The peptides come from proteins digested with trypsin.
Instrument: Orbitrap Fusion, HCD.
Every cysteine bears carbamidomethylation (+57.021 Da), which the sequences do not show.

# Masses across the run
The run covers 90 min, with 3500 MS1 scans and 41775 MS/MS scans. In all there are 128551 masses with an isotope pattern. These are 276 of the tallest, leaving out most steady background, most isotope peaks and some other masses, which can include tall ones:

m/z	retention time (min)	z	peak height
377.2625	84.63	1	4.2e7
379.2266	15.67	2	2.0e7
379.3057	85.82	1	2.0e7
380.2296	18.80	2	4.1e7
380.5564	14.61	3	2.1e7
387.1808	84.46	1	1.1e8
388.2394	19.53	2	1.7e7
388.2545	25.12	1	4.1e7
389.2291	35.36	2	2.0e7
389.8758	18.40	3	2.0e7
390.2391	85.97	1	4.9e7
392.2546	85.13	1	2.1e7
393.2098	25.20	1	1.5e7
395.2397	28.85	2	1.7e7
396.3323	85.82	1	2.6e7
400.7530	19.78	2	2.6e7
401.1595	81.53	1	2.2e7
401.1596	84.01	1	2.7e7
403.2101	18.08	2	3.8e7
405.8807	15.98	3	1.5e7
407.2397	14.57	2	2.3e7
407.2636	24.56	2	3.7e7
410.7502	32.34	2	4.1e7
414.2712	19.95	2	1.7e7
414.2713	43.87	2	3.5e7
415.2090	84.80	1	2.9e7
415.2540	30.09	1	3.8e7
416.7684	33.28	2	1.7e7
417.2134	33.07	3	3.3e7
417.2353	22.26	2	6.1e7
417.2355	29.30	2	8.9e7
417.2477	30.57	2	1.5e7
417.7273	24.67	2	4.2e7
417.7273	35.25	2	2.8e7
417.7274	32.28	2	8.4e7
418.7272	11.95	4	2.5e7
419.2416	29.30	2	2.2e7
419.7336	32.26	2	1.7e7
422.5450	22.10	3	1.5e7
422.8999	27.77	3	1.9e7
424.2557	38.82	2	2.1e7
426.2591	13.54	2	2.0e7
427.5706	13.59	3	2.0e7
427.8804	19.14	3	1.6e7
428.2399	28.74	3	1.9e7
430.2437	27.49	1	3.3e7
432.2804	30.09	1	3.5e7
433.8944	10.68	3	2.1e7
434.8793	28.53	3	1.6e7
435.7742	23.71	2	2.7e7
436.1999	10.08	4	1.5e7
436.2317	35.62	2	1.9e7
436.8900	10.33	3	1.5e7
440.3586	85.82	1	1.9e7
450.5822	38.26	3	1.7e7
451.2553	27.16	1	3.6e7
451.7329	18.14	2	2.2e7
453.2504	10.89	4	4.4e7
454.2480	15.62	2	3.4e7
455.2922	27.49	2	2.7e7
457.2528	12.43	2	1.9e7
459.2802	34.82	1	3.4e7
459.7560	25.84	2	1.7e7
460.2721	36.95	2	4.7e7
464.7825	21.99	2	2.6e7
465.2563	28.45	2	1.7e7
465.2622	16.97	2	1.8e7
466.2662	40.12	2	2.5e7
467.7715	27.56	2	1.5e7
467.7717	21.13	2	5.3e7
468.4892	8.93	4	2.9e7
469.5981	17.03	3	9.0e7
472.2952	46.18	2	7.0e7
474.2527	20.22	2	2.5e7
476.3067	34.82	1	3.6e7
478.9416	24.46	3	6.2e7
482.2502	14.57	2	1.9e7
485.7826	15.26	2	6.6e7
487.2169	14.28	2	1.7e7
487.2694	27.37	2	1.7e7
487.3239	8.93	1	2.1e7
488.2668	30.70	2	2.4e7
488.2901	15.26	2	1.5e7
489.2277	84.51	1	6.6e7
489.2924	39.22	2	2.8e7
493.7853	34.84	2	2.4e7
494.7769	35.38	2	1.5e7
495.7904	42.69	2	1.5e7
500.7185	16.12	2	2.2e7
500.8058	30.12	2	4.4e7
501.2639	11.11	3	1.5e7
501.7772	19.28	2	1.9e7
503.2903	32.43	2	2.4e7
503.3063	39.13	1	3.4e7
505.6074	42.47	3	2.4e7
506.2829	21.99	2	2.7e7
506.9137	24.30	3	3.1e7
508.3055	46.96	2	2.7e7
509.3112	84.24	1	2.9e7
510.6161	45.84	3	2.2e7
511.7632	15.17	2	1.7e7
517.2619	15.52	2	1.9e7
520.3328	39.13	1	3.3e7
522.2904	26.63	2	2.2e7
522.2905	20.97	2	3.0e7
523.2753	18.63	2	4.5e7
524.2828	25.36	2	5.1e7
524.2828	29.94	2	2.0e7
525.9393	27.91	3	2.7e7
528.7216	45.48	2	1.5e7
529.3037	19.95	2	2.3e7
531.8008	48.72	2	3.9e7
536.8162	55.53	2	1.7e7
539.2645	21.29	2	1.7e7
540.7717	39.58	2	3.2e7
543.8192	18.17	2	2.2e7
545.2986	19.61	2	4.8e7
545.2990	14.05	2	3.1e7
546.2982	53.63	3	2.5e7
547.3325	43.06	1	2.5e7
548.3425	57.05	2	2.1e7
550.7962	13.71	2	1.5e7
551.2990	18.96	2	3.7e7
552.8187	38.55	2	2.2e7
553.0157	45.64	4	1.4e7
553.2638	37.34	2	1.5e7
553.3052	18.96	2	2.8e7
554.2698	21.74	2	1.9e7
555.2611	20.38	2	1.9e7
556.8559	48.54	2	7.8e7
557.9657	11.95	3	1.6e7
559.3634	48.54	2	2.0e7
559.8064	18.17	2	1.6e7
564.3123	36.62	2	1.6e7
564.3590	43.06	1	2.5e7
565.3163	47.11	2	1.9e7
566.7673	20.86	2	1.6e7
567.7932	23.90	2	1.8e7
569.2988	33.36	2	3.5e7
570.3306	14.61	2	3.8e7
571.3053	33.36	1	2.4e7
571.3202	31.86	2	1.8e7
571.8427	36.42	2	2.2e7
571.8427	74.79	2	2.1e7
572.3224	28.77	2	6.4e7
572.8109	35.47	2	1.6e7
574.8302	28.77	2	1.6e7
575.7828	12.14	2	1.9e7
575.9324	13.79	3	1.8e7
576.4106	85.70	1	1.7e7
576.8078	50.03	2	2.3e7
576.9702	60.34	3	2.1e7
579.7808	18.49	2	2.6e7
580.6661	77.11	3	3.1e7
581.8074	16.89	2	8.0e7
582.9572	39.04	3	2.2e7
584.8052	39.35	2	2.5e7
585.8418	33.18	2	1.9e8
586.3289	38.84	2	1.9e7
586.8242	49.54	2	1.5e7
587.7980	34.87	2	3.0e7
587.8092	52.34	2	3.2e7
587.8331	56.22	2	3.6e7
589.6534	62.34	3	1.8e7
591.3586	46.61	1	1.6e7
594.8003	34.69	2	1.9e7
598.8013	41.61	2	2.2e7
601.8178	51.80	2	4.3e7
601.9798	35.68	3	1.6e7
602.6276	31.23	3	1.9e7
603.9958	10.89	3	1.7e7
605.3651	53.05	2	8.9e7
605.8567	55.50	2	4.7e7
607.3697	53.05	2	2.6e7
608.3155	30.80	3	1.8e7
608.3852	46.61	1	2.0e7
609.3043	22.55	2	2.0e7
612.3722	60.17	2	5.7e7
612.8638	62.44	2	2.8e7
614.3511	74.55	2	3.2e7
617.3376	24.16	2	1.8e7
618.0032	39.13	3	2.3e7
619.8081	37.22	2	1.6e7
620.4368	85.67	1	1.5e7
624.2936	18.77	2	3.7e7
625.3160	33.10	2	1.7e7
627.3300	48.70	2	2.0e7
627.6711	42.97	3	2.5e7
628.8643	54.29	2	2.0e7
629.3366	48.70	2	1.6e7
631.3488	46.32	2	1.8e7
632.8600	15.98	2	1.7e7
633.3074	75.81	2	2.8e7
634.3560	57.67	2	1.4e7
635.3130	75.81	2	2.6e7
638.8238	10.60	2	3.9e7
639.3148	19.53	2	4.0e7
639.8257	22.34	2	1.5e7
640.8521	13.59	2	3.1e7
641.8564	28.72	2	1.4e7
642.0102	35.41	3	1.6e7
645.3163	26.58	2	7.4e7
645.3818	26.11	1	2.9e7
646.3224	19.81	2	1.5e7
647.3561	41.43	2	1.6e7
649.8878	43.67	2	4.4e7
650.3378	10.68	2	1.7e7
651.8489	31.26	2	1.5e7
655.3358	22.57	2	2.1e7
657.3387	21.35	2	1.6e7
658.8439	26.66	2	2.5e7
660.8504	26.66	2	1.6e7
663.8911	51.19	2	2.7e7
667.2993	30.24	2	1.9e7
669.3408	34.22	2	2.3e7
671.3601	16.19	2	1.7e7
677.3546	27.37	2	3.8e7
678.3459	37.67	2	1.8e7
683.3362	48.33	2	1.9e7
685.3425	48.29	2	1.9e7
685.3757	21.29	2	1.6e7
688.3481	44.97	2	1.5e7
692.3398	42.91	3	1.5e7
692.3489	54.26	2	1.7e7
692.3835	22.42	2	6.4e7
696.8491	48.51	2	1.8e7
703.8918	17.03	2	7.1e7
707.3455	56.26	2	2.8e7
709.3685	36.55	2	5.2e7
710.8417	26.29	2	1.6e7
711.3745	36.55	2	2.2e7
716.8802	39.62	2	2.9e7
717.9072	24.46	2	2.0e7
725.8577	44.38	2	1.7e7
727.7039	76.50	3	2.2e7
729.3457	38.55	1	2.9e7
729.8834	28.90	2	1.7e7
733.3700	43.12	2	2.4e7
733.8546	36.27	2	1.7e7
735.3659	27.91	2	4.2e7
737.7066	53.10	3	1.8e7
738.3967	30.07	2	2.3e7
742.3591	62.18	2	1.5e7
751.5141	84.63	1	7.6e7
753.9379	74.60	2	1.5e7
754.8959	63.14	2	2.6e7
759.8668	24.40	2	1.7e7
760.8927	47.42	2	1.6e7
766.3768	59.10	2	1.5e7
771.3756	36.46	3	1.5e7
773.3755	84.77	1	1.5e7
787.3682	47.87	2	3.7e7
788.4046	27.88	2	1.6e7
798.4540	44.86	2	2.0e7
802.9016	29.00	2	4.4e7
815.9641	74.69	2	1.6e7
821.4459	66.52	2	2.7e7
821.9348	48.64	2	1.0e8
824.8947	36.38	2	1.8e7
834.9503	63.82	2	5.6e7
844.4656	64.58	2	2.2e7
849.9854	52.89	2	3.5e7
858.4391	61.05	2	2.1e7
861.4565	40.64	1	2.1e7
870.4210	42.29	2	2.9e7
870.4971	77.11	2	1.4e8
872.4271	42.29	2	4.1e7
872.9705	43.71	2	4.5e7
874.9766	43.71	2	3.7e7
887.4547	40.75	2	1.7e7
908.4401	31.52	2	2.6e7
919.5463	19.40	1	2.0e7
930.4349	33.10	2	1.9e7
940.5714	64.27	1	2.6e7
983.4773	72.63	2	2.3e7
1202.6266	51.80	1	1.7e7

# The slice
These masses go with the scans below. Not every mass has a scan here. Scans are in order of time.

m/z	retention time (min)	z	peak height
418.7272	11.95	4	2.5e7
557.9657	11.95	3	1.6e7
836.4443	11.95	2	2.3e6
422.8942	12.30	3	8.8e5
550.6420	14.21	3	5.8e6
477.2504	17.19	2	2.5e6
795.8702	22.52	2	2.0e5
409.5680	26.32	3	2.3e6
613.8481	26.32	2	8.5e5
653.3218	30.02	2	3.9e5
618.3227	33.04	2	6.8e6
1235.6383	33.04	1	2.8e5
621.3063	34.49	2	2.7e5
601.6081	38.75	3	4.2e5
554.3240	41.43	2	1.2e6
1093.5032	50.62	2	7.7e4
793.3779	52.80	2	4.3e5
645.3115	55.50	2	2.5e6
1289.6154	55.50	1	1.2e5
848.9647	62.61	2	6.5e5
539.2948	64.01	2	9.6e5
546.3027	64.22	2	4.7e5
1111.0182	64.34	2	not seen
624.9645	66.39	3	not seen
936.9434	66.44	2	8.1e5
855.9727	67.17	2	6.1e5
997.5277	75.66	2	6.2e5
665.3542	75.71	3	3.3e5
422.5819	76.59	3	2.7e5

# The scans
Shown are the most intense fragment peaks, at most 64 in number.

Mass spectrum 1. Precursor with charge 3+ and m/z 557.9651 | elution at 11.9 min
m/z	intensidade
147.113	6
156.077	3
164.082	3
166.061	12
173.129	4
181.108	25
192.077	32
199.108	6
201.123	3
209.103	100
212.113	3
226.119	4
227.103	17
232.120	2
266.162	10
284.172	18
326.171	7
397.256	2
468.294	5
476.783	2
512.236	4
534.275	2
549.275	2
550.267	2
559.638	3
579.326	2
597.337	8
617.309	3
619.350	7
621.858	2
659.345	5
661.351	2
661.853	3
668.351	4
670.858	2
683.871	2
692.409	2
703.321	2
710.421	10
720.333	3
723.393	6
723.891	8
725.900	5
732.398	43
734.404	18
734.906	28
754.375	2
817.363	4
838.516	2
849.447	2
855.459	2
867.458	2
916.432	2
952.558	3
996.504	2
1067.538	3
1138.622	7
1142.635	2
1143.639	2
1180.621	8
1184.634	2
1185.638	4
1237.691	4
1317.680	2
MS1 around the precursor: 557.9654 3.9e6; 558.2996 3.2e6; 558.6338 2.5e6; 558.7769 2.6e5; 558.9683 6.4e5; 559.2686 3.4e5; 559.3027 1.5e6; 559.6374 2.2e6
Likeliest peptide: AHPEVGENKLEAIHK
Match probability: 0.99
Assignments: y1 147.113, a2 181.108, internal PE-CO 199.108, b2 209.103, internal PE 227.103, y2-H2O 266.162, y2 284.172, internal PEV 326.171, y3 397.256, y4 468.294, y8^2 476.783, internal PEVGE 512.236, y5-H2O 579.326, y5 597.337, y11^2 619.350, y12^2 683.871, y6-H2O 692.409, y6 710.421, b7 720.333, y13-H2O^2 723.393, y13-NH3^2 723.891, y13^2 732.398, y7 838.516, y8 952.558, y10 1138.622, y11 1237.691

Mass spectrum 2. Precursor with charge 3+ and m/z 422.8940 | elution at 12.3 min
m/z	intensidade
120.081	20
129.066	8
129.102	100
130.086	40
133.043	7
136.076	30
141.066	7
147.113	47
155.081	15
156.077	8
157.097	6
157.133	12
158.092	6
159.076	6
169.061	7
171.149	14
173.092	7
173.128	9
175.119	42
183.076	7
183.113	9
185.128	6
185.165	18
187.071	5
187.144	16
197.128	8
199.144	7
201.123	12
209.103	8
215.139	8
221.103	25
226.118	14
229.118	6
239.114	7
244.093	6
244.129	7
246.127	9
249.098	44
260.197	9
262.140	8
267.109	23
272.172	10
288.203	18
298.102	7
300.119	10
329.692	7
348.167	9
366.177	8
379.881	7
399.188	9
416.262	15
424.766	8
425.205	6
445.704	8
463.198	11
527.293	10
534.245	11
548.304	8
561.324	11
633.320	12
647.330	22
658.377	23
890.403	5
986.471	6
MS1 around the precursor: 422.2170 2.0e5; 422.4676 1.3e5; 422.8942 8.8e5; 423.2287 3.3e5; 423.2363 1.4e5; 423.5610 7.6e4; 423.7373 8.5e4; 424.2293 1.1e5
Likeliest peptide: EHVDKPSDVLK
Match probability: 0.99
Assignments: y1-H2O 129.102, y1-NH3 130.086, y1 147.113, a2 239.114, b2-H2O 249.098, y2 260.197, b2 267.109, internal PSD 300.119, y6^2 329.692, b3-H2O 348.167, b3 366.177, y10^3 379.881, internal PSDV 399.188, b8-H2O^2 445.704, b4-H2O 463.198, y5 561.324, y6 658.377, b8-H2O 890.403

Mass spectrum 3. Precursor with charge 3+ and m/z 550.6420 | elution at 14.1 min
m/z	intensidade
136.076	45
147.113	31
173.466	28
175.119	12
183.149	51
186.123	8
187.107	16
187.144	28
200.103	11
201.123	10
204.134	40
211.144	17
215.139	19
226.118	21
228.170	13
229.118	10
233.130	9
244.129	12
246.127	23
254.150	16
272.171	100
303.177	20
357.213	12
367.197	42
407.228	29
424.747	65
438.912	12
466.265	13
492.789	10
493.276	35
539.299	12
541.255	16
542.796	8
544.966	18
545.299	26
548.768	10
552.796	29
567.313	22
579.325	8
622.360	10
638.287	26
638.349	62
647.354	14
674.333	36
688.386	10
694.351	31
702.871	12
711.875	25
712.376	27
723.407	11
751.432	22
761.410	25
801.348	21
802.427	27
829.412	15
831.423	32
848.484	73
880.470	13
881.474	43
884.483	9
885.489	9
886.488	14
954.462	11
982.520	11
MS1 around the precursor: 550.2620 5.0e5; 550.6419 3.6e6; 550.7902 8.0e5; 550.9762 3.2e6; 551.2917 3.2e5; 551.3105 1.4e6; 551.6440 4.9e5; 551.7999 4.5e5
Likeliest peptide: unassigned

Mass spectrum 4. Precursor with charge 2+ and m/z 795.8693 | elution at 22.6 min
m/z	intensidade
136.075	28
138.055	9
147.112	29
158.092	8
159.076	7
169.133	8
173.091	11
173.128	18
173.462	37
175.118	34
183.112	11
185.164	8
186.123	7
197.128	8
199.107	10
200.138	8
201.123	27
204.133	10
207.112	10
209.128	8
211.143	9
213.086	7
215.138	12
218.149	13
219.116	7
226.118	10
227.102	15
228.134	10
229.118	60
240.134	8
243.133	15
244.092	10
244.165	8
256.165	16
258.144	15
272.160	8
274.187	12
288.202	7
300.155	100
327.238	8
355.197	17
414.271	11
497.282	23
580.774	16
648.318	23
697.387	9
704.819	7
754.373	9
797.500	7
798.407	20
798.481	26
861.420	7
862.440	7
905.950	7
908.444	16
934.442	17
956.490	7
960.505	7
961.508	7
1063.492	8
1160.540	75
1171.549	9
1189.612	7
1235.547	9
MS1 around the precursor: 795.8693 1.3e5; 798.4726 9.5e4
Likeliest peptide: IDAMPESEQAEATAK
Match probability: 0.99
Assignments: y1 147.112, y2-H2O 200.138, a2 201.123, y2 218.149, b2 229.118, a3 272.160, b3 300.155, y11^2 580.774, y9 934.442, y10 1063.492, y11 1160.540

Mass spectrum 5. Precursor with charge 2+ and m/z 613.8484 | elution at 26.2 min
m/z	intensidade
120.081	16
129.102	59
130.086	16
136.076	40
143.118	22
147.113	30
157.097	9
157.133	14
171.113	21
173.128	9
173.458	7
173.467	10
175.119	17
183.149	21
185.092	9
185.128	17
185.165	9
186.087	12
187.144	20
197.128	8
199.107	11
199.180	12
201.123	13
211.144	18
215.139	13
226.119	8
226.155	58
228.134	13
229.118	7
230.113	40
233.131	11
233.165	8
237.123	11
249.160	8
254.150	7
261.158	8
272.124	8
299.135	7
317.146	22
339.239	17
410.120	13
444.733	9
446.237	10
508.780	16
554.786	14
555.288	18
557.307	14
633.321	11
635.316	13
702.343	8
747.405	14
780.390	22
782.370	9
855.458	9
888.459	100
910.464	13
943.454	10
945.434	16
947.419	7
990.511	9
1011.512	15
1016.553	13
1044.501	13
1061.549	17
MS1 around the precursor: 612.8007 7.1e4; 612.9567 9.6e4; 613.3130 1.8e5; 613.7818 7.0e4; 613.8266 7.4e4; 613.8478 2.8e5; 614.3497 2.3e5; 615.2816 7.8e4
Likeliest peptide: IPKPGVPESFR
Match probability: 0.98
Assignments: imm F 120.081, y1 175.119, a2 183.149, b2 211.144, internal PGV 254.150, b3 339.239, y8^2 444.733, y9^2 508.780, y10^2 557.307, y5 635.316, y8 888.459, y9 1016.553

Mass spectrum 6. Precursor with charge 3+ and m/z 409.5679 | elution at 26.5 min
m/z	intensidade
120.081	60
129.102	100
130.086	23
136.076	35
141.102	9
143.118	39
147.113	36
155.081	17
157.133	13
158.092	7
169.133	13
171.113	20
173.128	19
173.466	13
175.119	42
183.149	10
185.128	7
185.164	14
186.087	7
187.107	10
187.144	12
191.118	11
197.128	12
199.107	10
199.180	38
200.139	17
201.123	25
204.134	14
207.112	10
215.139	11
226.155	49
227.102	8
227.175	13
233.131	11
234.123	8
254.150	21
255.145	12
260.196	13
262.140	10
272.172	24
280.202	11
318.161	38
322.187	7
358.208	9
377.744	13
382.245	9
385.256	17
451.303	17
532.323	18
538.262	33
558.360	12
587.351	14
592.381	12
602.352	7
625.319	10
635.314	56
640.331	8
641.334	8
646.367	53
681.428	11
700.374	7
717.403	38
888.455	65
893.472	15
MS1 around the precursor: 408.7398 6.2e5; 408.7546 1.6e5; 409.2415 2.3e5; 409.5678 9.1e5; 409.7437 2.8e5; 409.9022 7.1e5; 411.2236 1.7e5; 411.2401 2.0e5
The same neutral mass as scan 5, at another charge and at about the same time. The peaks in common include scan 5's y1, y5 and y8.
Likeliest peptide: IPKPGVPESFR
Match probability: 0.99
Assignments: imm F 120.081, y1-NH3 158.092, y1 175.119, a2 183.149, internal PGV 254.150, y5^2 318.161, y2 322.187, internal KPGV 382.245, y4 538.262, b6 592.381, y5 635.314, y8 888.455

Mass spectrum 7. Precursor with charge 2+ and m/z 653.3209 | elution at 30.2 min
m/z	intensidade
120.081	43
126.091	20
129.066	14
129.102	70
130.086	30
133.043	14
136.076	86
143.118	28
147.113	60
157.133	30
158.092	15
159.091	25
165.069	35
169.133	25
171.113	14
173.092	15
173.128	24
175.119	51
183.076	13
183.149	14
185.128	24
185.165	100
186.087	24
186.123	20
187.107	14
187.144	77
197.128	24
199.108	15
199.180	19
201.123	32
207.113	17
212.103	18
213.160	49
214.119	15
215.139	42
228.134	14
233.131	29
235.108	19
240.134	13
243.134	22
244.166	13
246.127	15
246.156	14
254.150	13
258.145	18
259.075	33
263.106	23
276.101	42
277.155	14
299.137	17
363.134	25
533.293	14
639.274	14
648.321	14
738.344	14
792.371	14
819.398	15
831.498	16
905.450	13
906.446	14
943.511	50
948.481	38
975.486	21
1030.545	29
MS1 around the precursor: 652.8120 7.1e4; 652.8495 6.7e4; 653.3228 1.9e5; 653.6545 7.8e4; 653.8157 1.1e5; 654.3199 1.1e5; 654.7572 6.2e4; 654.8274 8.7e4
Likeliest peptide: M[+15.9949]QSPVVDALSDK
Match probability: 0.90
Assignments: y1-H2O 129.102, y1-NH3 130.086, y1 147.113, b2-CH4SO 212.103, b2-NH3 259.075, b2 276.101, b3-CH4SO 299.137, b3 363.134, y5 533.293, y6 648.321, y9 943.511, y10 1030.545

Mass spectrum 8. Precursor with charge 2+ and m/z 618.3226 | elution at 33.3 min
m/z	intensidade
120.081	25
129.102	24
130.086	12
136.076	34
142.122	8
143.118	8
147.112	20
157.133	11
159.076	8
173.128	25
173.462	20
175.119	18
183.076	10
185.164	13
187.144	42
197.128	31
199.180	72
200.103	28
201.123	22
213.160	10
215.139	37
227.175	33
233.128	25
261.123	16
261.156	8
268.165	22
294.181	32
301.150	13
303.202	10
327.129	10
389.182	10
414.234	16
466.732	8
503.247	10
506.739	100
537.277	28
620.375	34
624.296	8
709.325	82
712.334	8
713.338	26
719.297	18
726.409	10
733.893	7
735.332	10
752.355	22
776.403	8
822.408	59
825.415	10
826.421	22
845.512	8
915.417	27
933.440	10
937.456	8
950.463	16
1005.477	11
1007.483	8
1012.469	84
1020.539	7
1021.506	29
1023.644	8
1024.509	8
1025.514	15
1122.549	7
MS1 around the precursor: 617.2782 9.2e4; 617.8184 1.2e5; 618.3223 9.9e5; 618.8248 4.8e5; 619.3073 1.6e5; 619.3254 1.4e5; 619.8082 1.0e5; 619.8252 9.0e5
Likeliest peptide: LTAQLGDTNFR
Match probability: 0.99
Assignments: imm F 120.081, y1 175.119, a2 187.144, b2-H2O 197.128, b2 215.139, b3-H2O 268.165, internal TAQ 301.150, b4 414.234, y8-H2O^2 466.732, y4 537.277, y6 709.325, y7 822.408, y8-NH3 933.440, y8 950.463, y9 1021.506, y10 1122.549

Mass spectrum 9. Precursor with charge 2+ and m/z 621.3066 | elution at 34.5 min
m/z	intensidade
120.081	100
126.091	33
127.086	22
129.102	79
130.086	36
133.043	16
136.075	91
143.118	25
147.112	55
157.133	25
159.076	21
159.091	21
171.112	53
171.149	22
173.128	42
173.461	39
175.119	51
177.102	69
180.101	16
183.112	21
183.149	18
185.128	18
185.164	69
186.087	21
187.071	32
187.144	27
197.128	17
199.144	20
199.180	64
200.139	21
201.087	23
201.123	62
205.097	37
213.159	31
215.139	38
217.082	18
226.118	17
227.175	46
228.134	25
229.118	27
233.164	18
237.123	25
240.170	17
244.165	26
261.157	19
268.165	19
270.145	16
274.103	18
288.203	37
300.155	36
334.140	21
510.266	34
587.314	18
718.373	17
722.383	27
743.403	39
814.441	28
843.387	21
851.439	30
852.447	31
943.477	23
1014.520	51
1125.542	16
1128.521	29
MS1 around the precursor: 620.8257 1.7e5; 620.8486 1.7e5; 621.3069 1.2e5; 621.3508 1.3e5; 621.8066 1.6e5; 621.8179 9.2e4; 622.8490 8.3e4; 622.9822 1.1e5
Likeliest peptide: IGEVEEFYQK
Match probability: 0.99
Assignments: imm F 120.081, y1-H2O 129.102, y1-NH3 130.086, imm Y 136.075, a2 143.118, y1 147.112, b2 171.112, b3 300.155, y6 843.387, y9 1128.521

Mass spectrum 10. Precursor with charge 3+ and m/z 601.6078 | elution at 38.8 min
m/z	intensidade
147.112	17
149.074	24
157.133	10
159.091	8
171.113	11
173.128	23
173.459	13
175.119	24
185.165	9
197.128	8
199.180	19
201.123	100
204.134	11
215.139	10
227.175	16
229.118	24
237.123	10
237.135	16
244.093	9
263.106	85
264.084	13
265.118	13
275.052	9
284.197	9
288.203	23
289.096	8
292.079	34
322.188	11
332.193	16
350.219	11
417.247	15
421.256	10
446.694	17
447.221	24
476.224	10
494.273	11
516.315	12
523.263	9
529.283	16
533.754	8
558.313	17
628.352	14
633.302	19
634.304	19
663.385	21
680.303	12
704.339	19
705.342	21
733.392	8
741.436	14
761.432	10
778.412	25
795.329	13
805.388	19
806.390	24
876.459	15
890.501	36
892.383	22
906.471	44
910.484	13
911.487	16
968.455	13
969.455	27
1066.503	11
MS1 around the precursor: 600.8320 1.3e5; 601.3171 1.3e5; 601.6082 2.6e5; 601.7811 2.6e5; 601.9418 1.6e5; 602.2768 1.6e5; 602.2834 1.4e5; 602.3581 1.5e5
Likeliest peptide: not identified

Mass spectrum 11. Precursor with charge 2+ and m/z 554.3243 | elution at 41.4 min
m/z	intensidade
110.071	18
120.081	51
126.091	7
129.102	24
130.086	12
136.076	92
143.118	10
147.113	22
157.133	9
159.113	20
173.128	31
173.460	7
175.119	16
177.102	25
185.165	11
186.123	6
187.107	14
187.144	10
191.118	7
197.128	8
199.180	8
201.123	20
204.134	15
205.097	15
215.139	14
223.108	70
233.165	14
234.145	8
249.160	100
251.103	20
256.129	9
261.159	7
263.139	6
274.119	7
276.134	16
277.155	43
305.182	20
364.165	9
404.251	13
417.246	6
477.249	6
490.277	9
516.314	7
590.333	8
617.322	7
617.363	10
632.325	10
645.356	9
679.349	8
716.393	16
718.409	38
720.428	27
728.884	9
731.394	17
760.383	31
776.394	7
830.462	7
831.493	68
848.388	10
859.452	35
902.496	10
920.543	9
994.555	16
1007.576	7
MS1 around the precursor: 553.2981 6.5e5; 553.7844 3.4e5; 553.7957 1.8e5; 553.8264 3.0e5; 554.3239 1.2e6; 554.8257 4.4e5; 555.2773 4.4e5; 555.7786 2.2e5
Likeliest peptide: LYLTNVVTGK
Match probability: 0.99
Assignments: y1-H2O 129.102, y1-NH3 130.086, imm Y 136.076, y1 147.113, y2-H2O 186.123, y2-NH3 187.107, y2 204.134, a2 249.160, b2 277.155, y3 305.182, y4 404.251, y6 617.363, y7 718.409, y8 831.493, y9 994.555

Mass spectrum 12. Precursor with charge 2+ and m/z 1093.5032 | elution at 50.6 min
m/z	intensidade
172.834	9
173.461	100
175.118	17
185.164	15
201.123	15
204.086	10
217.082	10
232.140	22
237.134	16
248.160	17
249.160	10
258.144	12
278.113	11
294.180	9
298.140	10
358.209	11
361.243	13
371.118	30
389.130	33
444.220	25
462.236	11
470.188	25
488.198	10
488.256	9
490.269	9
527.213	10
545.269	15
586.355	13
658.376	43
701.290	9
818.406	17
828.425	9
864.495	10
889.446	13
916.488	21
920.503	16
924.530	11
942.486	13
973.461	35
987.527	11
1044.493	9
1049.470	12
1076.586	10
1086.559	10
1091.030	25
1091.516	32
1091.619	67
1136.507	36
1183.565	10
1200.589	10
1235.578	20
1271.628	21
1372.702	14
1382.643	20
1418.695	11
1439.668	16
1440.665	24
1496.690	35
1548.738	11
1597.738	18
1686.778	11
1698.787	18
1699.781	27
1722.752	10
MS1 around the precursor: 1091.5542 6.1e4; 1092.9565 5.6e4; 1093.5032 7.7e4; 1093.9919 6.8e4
Likeliest peptide: ESATYTDFANINTGGVTPDGR
Match probability: 0.99
Assignments: y1 175.118, b2 217.082, y2 232.140, y4 444.220, y5 545.269, y10 973.461, y11 1086.559, y12-NH3 1183.565, y12 1200.589, y13 1271.628, y14 1418.695

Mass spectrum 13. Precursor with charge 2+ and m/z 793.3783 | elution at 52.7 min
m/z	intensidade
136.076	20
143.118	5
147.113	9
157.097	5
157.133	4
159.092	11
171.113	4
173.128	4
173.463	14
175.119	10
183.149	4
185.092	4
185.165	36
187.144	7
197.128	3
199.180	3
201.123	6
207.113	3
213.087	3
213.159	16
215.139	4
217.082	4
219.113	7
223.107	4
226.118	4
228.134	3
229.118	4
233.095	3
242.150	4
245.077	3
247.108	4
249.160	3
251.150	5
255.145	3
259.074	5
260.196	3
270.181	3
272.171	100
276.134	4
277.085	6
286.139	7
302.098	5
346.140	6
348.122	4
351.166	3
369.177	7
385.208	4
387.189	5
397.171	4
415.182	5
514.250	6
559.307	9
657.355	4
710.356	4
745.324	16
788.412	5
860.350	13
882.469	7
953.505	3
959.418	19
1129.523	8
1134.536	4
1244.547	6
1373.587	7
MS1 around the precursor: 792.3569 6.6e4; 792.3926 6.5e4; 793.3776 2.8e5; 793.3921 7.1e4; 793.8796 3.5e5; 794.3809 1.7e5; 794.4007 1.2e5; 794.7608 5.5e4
Likeliest peptide: LVEDGIVDGWDDPR
Match probability: 0.99
Assignments: internal GI-CO 143.118, imm W 159.092, internal GI 171.113, y1 175.119, internal DP-CO 185.092, a2 185.165, internal VE-CO 201.123, internal DP 213.087, b2 213.159, internal ED-CO 217.082, internal VE 229.118, internal ED 245.077, y2-NH3 255.145, internal GIV 270.181, y2 272.171, internal DGI 286.139, internal EDG 302.098, internal DGIV 385.208, internal EDGI 415.182, b5 514.250, y6 745.324, y7 860.350, y8 959.418, y10 1129.523, y11 1244.547, y12 1373.587

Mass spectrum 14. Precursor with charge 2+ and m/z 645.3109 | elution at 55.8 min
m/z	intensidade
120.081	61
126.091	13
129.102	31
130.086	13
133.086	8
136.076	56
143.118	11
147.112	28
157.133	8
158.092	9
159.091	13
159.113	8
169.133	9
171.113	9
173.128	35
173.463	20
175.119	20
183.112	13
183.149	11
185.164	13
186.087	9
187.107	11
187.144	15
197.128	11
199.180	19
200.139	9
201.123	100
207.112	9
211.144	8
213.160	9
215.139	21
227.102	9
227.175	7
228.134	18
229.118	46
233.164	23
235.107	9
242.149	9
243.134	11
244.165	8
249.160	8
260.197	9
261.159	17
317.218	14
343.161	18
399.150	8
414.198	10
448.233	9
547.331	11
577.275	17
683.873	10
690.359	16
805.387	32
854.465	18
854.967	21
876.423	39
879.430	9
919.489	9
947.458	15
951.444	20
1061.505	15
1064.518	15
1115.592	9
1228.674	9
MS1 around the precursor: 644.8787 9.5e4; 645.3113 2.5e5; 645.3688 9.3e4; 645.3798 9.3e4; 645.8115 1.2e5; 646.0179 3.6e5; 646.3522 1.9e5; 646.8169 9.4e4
Likeliest peptide: DLNAADIEAAMR
Match probability: 0.99
Assignments: y1-NH3 158.092, y1 175.119, a2 201.123, b2 229.118, b3 343.161, b4 414.198, y4 448.233, y5 577.275, y6 690.359, y7 805.387, y8 876.423, y9 947.458, y10 1061.505

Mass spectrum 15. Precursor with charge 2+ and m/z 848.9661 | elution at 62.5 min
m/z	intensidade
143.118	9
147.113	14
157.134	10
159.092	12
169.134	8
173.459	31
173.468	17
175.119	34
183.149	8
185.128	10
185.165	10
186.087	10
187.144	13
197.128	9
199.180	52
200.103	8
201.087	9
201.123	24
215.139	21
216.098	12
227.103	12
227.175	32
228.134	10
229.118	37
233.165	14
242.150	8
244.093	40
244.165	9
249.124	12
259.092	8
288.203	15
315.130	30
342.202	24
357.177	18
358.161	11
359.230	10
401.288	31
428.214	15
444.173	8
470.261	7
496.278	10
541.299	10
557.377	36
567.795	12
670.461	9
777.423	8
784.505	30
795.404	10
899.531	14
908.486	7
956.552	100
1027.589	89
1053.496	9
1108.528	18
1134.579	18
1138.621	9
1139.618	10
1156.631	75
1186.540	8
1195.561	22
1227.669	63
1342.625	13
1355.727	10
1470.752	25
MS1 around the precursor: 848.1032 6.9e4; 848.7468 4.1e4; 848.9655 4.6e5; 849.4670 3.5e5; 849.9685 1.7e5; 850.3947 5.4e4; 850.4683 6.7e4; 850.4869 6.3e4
Likeliest peptide: LLDQAEAGDNVGLLLR
Match probability: 0.99
Assignments: y1 175.119, a2 199.180, internal QA 200.103, internal AE 201.087, internal LD-CO 201.123, internal DQ-CO 216.098, b2 227.175, internal LD 229.118, internal DQ 244.093, y2 288.203, internal DQA 315.130, b3 342.202, internal LDQ 357.177, y3 401.288, internal LDQA 428.214, internal DQAE 444.173, b4 470.261, b5 541.299, y6 670.461, y7 784.505, y8 899.531, y9 956.552, y10 1027.589, b11-H2O 1108.528, y11-H2O 1138.621, y11-H2O iso1 1139.618, y11 1156.631, y12 1227.669, y13 1355.727, y14 1470.752

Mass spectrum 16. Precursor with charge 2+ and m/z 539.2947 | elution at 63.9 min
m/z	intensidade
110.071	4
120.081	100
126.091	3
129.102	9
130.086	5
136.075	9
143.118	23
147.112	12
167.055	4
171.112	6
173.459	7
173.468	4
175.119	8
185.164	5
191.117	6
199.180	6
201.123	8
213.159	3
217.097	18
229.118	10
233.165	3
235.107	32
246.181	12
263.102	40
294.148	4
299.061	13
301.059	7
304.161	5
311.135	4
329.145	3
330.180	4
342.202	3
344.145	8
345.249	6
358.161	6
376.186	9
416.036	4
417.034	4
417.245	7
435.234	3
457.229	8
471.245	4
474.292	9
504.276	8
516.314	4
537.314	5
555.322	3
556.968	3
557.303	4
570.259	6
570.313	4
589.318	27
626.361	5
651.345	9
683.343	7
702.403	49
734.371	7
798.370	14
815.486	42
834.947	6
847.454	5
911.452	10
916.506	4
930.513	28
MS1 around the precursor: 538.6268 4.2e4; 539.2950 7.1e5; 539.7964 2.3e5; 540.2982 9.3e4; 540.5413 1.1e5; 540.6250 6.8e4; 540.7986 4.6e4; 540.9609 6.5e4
Likeliest peptide: FDILDEVVK
Match probability: 0.99
Assignments: imm F 120.081, y1-H2O 129.102, y1-NH3 130.086, y1 147.112, internal DI-CO 201.123, internal DI 229.118, a2 235.107, y2 246.181, b2 263.102, internal DIL 342.202, internal DEV 344.145, y3 345.249, internal LDE 358.161, b3 376.186, internal DILD 457.229, internal ILDE 471.245, y4 474.292, y5 589.318, y6 702.403, y7 815.486, y8 930.513

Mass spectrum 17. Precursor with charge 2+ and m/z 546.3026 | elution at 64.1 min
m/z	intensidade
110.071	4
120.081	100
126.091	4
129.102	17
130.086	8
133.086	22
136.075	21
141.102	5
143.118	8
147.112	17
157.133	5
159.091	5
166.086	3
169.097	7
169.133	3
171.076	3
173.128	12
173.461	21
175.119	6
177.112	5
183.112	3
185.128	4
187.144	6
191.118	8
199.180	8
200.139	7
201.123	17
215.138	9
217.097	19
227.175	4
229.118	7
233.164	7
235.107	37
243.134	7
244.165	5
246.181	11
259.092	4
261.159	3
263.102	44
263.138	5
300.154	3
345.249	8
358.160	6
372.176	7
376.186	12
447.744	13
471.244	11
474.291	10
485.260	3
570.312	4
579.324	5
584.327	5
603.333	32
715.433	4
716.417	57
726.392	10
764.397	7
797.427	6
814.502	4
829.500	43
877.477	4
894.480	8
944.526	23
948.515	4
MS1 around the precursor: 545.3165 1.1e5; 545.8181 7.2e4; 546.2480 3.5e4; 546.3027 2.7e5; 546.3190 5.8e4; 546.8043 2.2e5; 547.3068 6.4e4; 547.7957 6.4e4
Likeliest peptide: none found

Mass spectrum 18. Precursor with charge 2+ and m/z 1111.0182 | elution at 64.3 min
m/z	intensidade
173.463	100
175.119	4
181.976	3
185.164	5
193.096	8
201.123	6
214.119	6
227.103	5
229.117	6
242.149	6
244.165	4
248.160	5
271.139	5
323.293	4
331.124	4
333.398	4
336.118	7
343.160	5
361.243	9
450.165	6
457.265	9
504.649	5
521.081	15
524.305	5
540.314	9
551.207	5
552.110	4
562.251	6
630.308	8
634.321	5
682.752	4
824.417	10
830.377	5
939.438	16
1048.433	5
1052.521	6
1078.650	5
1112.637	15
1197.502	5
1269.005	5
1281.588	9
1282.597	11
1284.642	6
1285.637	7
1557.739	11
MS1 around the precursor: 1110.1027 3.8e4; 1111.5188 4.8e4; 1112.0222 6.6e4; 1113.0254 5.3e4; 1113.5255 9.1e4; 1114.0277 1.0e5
Likeliest peptide: GYDSAGIYLNDLN[+0.9840]GNEYLTK
Match probability: 0.98
Assignments: a2 193.096, internal AGI 242.149, y2 248.160, internal DSAG 331.124, b3 336.118, internal LND 343.160, y3 361.243, y4 524.305, b6 551.207, y7 824.417, y8 939.438, y9 1052.521, y11 1281.588, b12 1282.597, y13 1557.739

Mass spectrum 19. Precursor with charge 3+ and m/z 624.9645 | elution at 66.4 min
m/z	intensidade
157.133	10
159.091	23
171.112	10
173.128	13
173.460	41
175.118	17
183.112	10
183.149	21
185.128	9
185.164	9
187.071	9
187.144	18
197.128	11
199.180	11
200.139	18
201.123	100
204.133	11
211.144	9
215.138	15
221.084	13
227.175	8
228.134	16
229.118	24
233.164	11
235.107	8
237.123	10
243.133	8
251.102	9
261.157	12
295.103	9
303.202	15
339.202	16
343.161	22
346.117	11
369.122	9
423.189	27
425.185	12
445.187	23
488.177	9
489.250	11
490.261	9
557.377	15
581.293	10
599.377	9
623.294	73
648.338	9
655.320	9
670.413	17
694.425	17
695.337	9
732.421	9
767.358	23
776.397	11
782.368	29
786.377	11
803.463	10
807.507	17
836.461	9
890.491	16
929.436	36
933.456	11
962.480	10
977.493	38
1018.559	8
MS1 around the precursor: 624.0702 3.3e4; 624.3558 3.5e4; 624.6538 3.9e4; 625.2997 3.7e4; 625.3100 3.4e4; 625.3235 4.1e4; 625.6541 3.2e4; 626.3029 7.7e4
Likeliest peptide: DINIGCGTIFSNYDGVK
Match probability: 0.90
Assignments: a2 201.123, b2 229.118, y3 303.202, b3 343.161, internal NIGC 445.187, y5 581.293, y6 695.337, y7 782.368, y8 929.436

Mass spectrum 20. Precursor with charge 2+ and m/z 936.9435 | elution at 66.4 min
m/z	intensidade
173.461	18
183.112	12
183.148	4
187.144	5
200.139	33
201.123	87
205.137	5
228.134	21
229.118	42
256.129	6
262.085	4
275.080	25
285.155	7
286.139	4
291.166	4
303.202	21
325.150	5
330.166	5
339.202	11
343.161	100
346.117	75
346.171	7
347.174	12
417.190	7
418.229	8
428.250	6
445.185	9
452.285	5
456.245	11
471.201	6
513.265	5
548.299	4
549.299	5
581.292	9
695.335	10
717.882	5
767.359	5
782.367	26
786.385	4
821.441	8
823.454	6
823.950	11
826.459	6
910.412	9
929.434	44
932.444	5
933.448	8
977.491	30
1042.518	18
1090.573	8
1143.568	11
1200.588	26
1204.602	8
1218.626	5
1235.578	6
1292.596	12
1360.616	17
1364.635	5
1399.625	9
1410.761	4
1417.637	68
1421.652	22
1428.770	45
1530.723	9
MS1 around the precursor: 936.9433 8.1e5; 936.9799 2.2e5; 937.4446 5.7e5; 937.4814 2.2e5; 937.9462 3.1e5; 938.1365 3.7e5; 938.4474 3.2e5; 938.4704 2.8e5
Same neutral mass as scan 19, at another charge and at about the same time. The peaks in common include that scan's b2, b3, y3, y5, y6, y7 and y8.
Likeliest peptide: DINIGCGTIFSNYDGVK
Match probability: 0.99
Assignments: internal IN-CO 200.139, a2 201.123, internal IN 228.134, b2 229.118, internal GCG 275.080, internal NIG 285.155, y3 303.202, b3-H2O 325.150, b3 343.161, y4 418.229, a4 428.250, internal NIGC 445.185, b4 456.245, b5 513.265, y5 581.292, y6 695.335, y7 782.367, y8 929.434, y9 1042.518, y10 1143.568, y11 1200.588, b12 1292.596, y12 1360.616, y13-H2O 1399.625, y13 1417.637, y14 1530.723

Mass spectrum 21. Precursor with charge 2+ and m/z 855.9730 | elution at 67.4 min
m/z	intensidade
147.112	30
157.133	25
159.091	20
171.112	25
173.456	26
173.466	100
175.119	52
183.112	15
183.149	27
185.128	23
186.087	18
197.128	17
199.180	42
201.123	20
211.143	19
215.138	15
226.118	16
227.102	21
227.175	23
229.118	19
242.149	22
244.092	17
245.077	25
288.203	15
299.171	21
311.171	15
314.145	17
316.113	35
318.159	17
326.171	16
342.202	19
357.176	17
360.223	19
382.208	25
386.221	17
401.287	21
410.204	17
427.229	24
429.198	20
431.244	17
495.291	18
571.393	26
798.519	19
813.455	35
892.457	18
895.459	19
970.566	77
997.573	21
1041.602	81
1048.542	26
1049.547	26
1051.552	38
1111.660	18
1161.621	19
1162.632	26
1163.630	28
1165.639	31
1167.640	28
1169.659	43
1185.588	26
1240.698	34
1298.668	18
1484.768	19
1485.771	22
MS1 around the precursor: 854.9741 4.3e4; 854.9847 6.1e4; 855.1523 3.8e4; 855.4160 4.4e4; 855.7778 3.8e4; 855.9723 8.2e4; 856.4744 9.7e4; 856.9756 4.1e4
Likeliest peptide: no peptide assigned

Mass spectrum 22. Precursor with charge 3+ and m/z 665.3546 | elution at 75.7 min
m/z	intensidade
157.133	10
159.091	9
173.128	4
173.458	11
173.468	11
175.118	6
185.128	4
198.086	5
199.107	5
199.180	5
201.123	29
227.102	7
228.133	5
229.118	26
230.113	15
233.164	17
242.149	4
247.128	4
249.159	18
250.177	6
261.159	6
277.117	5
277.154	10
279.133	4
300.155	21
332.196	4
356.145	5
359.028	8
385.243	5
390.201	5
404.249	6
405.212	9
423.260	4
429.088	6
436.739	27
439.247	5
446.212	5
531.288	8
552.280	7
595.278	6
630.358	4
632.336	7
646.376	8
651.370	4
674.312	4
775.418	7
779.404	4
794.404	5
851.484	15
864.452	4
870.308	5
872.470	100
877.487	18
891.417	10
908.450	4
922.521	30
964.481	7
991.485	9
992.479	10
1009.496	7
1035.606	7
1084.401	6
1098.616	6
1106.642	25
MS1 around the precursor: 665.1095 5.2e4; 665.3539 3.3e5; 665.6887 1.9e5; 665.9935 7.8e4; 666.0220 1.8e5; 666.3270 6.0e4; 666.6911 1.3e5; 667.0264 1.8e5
Likeliest peptide: YLQFIENTLPEELSGIK
Match probability: 0.99
Assignments: a2 249.159, b2 277.154, internal PEE 356.145, internal FIE 390.201, y4 404.249, b3 405.212, y8^2 436.739, b4 552.280, y6 646.376, y7 775.418, b6 794.404, y8 872.470, b7-NH3 891.417, b7 908.450, b8-H2O 991.485, b8-NH3 992.479, b8 1009.496

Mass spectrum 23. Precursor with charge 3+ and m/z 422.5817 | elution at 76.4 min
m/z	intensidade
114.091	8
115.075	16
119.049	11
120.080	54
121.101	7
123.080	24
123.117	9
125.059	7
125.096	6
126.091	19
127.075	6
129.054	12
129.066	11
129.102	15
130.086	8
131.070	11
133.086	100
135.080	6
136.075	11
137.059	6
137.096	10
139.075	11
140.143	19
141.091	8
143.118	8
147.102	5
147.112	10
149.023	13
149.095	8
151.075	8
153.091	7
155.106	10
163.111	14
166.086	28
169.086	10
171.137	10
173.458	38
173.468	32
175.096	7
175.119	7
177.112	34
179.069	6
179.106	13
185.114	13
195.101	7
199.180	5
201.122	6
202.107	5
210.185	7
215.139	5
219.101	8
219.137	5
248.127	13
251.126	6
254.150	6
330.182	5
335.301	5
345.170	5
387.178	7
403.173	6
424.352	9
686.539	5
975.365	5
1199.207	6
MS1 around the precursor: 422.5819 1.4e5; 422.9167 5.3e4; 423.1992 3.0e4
Likeliest peptide: unidentified

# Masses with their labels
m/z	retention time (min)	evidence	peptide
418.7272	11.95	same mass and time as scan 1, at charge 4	AHPEVGENKLEAIHK
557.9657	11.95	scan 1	AHPEVGENKLEAIHK
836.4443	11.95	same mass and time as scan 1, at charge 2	AHPEVGENKLEAIHK
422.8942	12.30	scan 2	EHVDKPSDVLK
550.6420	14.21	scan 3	not assigned
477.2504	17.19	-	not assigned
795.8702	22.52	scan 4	IDAMPESEQAEATAK
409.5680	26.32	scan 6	IPKPGVPESFR
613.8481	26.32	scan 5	IPKPGVPESFR
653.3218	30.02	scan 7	M[+15.9949]QSPVVDALSDK
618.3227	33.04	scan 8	LTAQLGDTNFR
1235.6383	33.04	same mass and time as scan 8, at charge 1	LTAQLGDTNFR
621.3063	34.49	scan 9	IGEVEEFYQK
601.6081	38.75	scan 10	not assigned
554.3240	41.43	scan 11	LYLTNVVTGK
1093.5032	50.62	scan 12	ESATYTDFANINTGGVTPDGR
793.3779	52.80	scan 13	LVEDGIVDGWDDPR
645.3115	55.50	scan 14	DLNAADIEAAMR
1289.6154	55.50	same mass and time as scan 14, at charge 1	DLNAADIEAAMR
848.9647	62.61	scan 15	LLDQAEAGDNVGLLLR
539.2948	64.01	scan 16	FDILDEVVK
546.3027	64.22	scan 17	not assigned
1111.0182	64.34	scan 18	GYDSAGIYLNDLN[+0.9840]GNEYLTK
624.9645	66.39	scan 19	DINIGCGTIFSNYDGVK
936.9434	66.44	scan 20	DINIGCGTIFSNYDGVK
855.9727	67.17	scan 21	not assigned
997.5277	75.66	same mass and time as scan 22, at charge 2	YLQFIENTLPEELSGIK
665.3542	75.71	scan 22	YLQFIENTLPEELSGIK
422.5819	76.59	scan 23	not assigned